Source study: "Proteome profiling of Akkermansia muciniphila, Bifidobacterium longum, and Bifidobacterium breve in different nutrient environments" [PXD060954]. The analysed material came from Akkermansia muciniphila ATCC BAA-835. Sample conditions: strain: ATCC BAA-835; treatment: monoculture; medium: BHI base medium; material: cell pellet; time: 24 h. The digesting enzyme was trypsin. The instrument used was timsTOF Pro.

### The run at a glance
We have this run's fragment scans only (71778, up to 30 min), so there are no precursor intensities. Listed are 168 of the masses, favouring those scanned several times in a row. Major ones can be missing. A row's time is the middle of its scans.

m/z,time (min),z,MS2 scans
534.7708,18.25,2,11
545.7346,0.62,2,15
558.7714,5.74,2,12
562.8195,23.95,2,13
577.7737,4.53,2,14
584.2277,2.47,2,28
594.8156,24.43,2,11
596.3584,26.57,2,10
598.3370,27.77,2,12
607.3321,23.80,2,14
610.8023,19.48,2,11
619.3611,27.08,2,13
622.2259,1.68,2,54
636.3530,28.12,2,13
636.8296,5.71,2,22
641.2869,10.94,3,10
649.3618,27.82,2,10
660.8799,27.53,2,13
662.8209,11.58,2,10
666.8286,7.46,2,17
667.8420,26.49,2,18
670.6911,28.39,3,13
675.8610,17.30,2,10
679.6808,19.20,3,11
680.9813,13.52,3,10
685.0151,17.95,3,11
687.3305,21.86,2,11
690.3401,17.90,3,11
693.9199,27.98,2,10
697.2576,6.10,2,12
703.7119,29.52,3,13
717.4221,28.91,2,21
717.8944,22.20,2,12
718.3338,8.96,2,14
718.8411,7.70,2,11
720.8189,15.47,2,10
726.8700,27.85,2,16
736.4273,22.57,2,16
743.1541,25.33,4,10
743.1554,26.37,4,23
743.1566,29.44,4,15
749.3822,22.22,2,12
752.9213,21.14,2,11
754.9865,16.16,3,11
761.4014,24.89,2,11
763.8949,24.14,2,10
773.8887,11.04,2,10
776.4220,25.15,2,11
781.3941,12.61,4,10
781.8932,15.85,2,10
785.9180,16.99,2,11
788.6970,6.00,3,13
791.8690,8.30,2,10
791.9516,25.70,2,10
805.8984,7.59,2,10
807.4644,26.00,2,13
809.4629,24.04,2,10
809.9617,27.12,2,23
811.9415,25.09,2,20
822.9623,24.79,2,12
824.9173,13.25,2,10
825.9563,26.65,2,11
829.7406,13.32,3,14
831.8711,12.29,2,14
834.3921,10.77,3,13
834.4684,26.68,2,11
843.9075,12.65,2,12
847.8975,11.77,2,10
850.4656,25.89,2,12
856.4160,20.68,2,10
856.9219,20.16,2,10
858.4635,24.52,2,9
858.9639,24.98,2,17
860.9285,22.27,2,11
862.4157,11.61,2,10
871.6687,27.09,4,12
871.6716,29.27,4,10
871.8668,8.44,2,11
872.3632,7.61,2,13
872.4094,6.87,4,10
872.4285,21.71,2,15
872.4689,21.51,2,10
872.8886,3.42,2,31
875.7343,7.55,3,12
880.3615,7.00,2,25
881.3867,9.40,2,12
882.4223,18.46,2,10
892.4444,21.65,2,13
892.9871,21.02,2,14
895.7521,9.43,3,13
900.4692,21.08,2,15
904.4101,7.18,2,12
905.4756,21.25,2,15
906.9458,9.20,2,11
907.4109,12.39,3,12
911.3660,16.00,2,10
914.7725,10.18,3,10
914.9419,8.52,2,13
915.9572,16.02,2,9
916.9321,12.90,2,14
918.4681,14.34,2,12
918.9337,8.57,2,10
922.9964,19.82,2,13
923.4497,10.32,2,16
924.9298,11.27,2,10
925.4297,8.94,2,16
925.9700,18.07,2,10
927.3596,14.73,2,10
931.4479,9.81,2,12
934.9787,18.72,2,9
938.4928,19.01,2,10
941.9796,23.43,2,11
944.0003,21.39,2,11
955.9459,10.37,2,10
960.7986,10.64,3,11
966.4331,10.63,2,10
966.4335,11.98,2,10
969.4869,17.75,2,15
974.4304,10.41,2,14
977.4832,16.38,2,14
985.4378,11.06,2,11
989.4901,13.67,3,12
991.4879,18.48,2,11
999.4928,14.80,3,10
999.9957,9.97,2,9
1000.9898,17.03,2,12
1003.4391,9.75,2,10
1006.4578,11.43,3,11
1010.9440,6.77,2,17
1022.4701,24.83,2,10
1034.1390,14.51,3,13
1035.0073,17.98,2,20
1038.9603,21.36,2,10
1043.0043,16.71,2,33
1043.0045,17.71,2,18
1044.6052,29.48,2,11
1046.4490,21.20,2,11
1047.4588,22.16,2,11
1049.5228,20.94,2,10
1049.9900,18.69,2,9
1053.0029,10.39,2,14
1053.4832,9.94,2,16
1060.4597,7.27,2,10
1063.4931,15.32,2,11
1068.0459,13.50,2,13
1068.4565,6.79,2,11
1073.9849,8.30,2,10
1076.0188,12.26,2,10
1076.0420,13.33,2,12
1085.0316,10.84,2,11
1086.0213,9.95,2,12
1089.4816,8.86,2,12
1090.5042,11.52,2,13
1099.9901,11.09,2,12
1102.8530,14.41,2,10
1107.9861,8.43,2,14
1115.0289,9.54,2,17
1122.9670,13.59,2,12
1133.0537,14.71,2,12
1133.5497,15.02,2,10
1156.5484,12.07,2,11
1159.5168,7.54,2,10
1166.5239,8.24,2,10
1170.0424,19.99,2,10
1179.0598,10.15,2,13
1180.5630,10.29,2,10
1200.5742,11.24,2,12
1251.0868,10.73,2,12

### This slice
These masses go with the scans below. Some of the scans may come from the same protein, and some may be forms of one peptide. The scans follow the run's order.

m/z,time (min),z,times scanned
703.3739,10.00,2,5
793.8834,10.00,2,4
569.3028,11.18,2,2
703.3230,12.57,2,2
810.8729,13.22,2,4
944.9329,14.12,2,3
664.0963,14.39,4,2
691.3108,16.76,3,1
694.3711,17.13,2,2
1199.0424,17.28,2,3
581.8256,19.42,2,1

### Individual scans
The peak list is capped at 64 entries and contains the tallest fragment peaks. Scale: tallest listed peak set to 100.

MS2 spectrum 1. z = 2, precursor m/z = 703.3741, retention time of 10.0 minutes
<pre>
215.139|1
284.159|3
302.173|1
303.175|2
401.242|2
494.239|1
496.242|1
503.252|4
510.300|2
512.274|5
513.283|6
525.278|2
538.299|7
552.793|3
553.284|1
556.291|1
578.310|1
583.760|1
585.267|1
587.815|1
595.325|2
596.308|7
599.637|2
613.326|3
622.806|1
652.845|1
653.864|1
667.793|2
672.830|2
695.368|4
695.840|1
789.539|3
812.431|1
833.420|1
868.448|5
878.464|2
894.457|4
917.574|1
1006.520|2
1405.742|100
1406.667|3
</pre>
Match: TISVHGPTTPGPNK (0.99)
From: Uncharacterized protein (Amuc_2123, B2UPQ4)
Peak labels: 215.139: b_2, 284.159: b_3-H2O, 302.173: b_3, 401.242: b_4, 503.252: y_10^2+, 510.300: a_5, 512.274: y_5, 538.299: b_5, 552.793: y_11^2+, 595.325: b_6, 596.308: y_12^2+, 613.326: y_6, 652.845: y_13^2+, 868.448: y_9, 894.457: b_9, 1405.742: precursor

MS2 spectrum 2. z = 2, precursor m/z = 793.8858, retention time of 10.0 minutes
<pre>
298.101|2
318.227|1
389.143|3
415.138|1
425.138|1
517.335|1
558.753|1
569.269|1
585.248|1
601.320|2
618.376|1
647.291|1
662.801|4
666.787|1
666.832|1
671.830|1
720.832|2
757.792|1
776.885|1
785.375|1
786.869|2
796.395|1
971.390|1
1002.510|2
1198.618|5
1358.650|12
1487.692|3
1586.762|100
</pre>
Match: VEC(cam)PVC(cam)HSTVTAVK (0.99)
From: Uncharacterized protein (Amuc_2123, B2UPQ4)
Peak labels: 389.143: b_3, 517.335: y_5, 585.248: b_10^2+, 618.376: y_6, 720.832: b_13^2+, 785.375: precursor-NH3^2+, 1002.510: y_9, 1198.618: y_11, 1358.650: y_12, 1487.692: y_13, 1586.762: precursor

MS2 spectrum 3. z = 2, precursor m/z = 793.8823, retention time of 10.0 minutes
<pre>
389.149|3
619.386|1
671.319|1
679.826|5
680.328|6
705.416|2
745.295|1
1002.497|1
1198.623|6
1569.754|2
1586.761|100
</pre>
Same precursor as scan 2 and at about the same time. The peaks in common include that scan's b_3, y_9 and y_11.
Match: VEC(cam)PVC(cam)HSTVTAVK (0.90)
From: Uncharacterized protein (Amuc_2123, B2UPQ4)
Peak labels: 389.149: b_3, 671.319: y_12-NH3^2+, 679.826: y_12^2+, 680.328: y_12^2+ iso1, 705.416: y_7, 745.295: b_6, 1002.497: y_9, 1198.623: y_11, 1586.761: precursor

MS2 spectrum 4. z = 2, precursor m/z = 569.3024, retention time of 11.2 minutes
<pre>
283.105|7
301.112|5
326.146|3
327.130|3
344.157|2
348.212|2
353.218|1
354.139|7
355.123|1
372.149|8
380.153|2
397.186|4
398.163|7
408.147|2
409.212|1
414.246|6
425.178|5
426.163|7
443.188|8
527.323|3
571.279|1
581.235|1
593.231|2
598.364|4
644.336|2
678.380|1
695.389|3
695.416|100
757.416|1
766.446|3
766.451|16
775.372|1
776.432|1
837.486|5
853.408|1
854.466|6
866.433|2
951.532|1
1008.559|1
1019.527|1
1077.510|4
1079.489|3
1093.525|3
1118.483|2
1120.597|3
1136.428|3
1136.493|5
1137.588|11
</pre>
Match: EGNAAPAIAAPR (0.99)
From: Uncharacterized protein (Amuc_2123, B2UPQ4)
Peak labels: 283.105: b_3-H2O, 301.112: b_3, 344.157: a_4, 348.212: y_7^2+, 353.218: internal APAI, 354.139: b_4-H2O, 355.123: b_4-NH3, 372.149: b_4, 414.246: y_4, 425.178: b_5-H2O, 426.163: b_5-NH3, 443.188: b_5, 527.323: y_5, 598.364: y_6, 695.416: y_7, 766.451: y_8, 837.486: y_9, 866.433: b_10, 951.532: y_10, 1008.559: y_11, 1137.588: precursor

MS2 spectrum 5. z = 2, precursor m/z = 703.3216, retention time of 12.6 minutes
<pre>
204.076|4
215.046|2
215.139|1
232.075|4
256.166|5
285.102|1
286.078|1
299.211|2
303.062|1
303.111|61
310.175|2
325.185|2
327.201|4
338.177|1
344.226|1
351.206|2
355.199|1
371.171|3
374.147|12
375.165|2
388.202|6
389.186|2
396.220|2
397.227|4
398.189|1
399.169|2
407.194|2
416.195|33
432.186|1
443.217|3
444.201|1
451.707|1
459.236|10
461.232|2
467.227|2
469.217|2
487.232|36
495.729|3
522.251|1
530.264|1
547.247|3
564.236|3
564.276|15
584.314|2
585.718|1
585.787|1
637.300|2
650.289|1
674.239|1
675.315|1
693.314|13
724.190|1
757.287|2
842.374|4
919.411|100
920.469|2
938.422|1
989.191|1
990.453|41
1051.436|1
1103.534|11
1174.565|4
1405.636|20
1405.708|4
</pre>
Match: C(cam)AALAPEEPEYR (0.99)
From: Uncharacterized protein (Amuc_2123, B2UPQ4)
Peak labels: 204.076: a_2, 232.075: b_2, 256.166: internal AAL, 285.102: b_3-H2O, 303.111: b_3, 327.201: internal AALA, 338.177: y_2, 388.202: a_4, 398.189: b_4-H2O, 416.195: b_4, 459.236: a_5, 467.227: y_3, 469.217: b_5-H2O, 487.232: b_5, 495.729: y_8^2+, 547.247: y_4-NH3, 564.276: y_4, 675.315: y_5-H2O, 693.314: y_5, 842.374: b_8, 919.411: y_7, 990.453: y_8, 1103.534: y_9, 1174.565: y_10, 1405.636: precursor

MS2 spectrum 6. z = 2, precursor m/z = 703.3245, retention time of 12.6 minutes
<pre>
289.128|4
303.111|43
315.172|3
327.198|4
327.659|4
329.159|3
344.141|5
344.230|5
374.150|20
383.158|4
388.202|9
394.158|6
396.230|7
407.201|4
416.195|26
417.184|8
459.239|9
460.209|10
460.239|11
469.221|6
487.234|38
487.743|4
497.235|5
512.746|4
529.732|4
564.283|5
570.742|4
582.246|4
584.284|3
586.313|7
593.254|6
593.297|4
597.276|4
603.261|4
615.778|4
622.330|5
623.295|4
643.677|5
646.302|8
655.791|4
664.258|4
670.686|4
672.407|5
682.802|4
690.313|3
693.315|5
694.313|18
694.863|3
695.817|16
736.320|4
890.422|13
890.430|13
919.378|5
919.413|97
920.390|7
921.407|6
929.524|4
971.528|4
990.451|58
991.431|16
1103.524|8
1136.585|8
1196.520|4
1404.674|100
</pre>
Same precursor as scan 5 and at about the same time. The peaks in common include scan 5's b_3, b_4, b_5, y_5, y_7, y_8 and y_9.
Match: C(cam)AALAPEEPEYR (0.99)
From: Uncharacterized protein (Amuc_2123, B2UPQ4)
Peak labels: 303.111: b_3, 388.202: a_4, 416.195: b_4, 459.239: a_5, 460.209: y_7^2+, 469.221: b_5-H2O, 487.234: b_5, 584.284: b_6, 693.315: y_5, 694.313: precursor-H2O^2+, 919.413: y_7, 921.407: b_9-H2O, 990.451: y_8, 1103.524: y_9

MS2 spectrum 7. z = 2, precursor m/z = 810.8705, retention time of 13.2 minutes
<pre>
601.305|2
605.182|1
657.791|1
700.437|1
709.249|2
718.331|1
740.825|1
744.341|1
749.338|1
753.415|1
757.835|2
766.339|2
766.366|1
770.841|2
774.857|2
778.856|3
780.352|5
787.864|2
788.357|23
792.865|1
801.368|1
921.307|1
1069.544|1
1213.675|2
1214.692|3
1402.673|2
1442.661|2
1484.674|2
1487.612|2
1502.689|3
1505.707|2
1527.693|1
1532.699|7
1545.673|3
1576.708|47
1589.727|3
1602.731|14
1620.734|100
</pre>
Match: unidentified

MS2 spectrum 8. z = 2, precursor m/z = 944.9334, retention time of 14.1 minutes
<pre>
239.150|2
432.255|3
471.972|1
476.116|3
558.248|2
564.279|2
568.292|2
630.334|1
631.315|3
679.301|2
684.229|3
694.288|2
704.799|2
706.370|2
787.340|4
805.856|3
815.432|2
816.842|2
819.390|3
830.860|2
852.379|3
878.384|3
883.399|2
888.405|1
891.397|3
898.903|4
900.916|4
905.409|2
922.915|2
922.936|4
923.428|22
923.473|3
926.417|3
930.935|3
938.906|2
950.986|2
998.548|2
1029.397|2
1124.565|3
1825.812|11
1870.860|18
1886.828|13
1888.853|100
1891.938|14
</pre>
Match: unassigned

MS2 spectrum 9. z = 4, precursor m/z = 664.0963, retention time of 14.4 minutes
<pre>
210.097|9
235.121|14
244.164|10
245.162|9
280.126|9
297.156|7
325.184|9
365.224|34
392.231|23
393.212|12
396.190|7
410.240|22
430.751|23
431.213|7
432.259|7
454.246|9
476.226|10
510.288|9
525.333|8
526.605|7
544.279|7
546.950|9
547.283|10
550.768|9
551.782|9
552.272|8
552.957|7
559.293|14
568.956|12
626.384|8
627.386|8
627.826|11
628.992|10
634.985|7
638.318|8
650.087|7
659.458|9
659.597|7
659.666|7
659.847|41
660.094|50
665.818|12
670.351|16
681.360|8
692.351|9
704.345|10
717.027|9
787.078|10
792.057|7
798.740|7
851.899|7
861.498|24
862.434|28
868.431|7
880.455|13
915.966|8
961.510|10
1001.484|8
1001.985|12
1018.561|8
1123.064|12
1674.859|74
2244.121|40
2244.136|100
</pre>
Match: QPAIPSSAAGVPHTSAYSAPHTPLAPK (0.99)
From: Uncharacterized protein (Amuc_2123, B2UPQ4)
Peak labels: 244.164: y_2, 280.126: b_3-NH3, 297.156: b_3, 325.184: internal AGVP, 392.231: b_4-H2O, 393.212: b_4-NH3, 410.240: b_4, 430.751: y_8^2+, 525.333: y_5, 526.605: y_15^3+, 626.384: y_6, 659.597: precursor-H2O^4+, 659.847: precursor-NH3^4+, 660.094: precursor-NH3^4+ iso1, 670.351: y_13^2+, 681.360: b_7, 692.351: b_15-H2O^2+, 862.434: b_10-H2O, 880.455: b_10, 915.966: y_18^2+, 961.510: b_11-H2O, 1018.561: y_10, 1674.859: y_16, 2244.136: y_23

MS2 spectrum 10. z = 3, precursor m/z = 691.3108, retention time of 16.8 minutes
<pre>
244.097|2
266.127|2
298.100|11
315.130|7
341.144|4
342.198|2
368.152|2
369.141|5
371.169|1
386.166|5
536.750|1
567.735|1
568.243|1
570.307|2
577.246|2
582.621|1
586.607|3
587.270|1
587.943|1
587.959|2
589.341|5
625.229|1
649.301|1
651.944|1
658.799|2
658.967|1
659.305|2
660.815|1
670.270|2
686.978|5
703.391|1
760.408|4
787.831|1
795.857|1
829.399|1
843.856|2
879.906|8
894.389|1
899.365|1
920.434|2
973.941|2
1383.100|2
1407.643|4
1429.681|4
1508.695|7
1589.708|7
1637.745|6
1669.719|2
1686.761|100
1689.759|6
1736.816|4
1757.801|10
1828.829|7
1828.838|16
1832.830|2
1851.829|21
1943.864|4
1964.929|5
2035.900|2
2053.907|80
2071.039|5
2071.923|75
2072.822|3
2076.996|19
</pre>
Match: QDAAPC(cam)LC(cam)HVC(cam)GNPFAVR (0.99)
From: Uncharacterized protein (Amuc_2123, B2UPQ4)
Peak labels: 298.100: b_3-NH3, 315.130: b_3, 368.152: b_4-H2O, 369.141: b_4-NH3, 386.166: b_4, 586.607: y_15^3+, 589.341: y_5, 658.799: y_11^2+, 659.305: y_11^2+ iso1, 703.391: y_6, 760.408: y_7, 920.434: y_8, 1429.681: y_12, 1589.708: y_13, 1686.761: y_14, 1757.801: y_15, 1828.838: y_16, 1943.864: y_17, 2071.923: precursor

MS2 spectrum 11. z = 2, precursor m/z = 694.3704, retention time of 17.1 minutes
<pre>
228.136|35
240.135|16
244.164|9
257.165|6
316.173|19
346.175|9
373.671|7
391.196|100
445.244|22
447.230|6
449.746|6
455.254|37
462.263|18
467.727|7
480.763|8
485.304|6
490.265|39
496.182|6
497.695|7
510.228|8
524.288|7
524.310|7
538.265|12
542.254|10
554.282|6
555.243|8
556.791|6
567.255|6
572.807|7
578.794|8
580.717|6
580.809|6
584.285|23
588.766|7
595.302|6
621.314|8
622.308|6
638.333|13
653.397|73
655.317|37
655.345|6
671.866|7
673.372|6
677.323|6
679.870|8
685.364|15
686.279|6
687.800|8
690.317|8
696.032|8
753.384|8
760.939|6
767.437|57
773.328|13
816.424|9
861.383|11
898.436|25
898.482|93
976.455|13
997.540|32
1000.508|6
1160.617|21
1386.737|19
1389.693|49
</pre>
Match: LNYVMNPAAVAPK (0.99)
From: Uncharacterized protein (Amuc_2123, B2UPQ4)
Peak labels: 228.136: b_2, 240.135: internal PAA, 244.164: y_2, 391.196: b_3, 449.746: y_9^2+, 485.304: y_5, 490.265: b_4, 580.809: y_11^2+, 621.314: b_5, 653.397: y_7, 685.364: precursor-H2O^2+, 767.437: y_8, 898.482: y_9, 997.540: y_10, 1160.617: y_11

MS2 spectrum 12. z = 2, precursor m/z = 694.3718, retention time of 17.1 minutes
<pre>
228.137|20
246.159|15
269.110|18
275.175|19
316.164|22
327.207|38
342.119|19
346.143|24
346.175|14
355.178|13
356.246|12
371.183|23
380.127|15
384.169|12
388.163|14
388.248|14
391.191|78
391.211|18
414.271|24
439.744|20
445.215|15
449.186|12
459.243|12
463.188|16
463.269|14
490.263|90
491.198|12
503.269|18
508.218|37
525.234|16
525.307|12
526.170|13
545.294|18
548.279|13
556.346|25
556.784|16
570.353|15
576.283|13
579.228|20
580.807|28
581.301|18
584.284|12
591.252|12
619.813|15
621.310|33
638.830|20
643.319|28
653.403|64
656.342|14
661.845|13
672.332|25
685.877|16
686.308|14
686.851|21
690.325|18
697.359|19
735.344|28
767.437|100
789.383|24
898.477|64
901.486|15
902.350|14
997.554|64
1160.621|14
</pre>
Same precursor as scan 11 and at about the same time. The peaks in common include that scan's b_4, b_5, y_7, y_8, y_9, y_10, y_11 and y_11^2+.
Match: LNYVMNPAAVAPK (0.99)
From: Uncharacterized protein (Amuc_2123, B2UPQ4)
Peak labels: 228.137: b_2, 327.207: y_7^2+, 391.191: b_3, 414.271: y_4, 490.263: b_4, 556.346: y_6, 580.807: y_11^2+, 621.310: b_5, 653.403: y_7, 735.344: b_6, 767.437: y_8, 898.477: y_9, 997.554: y_10, 1160.621: y_11

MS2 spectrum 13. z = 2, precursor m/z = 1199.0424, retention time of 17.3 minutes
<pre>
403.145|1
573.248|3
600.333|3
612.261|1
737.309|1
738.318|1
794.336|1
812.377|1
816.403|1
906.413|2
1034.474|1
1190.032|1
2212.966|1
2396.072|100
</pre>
Match: PSPSQDTVAC(cam)TC(cam)PSC(cam)GNLFAVK at M+1 (0.50) / PSPSQDTVAC(cam)TC(cam)PSC(cam)GN(deam)LFAVK (0.10)
From: Uncharacterized protein (Amuc_2123, B2UPQ4), if the peptide is right
Peak labels for the leading candidate: 612.261: b_6, 812.377: b_8, 1190.032: precursor-NH3^2+, 2396.072: precursor

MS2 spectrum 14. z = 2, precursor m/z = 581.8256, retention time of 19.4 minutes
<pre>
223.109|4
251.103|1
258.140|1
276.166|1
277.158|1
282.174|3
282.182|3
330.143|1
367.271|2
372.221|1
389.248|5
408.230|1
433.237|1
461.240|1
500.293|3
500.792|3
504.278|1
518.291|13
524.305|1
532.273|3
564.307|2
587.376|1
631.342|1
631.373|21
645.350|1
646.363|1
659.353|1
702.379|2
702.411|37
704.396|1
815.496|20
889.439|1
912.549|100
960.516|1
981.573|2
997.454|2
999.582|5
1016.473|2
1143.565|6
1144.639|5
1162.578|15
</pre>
Match: YSPLALELTR (0.99)
From: Uncharacterized protein (Amuc_2123, B2UPQ4)
Peak labels: 223.109: a_2, 251.103: b_2, 276.166: y_2, 282.182: internal PLA, 330.143: b_3-H2O, 372.221: y_3-NH3, 389.248: y_3, 461.240: b_4, 500.293: y_9^2+, 500.792: y_9^2+ iso1, 504.278: a_5, 518.291: y_4, 524.305: internal PLALE, 532.273: b_5, 631.373: y_5, 645.350: b_6, 702.411: y_6, 815.496: y_7, 912.549: y_8, 981.573: y_9-H2O, 999.582: y_9

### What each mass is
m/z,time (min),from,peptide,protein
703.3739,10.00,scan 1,TISVHGPTTPGPNK,Uncharacterized protein (B2UPQ4)
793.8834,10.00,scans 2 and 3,VEC(cam)PVC(cam)HSTVTAVK,Uncharacterized protein (B2UPQ4)
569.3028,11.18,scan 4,EGNAAPAIAAPR,Uncharacterized protein (B2UPQ4)
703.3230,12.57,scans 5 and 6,C(cam)AALAPEEPEYR,Uncharacterized protein (B2UPQ4)
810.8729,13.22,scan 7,unknown,-
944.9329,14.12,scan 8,unknown,-
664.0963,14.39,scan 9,QPAIPSSAAGVPHTSAYSAPHTPLAPK,Uncharacterized protein (B2UPQ4)
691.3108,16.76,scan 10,QDAAPC(cam)LC(cam)HVC(cam)GNPFAVR,Uncharacterized protein (B2UPQ4)
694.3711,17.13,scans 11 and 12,LNYVMNPAAVAPK,Uncharacterized protein (B2UPQ4)
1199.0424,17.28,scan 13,PSPSQDTVAC(cam)TC(cam)PSC(cam)GNLFAVK at M+1 (uncertain),"Uncharacterized protein (B2UPQ4), if the peptide is right"
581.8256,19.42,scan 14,YSPLALELTR,Uncharacterized protein (B2UPQ4)

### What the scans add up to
- Scans 1, 2, 3, 4, 5, 6, 9, 10, 11, 12 and 14: 8 peptides of Uncharacterized protein (Amuc_2123, B2UPQ4). These scans cover residues 55-72, 80-93, 118-144, 151-164, 174-197, 318-330 and 460-469 of its 516 residues. Scan 13 may belong here too.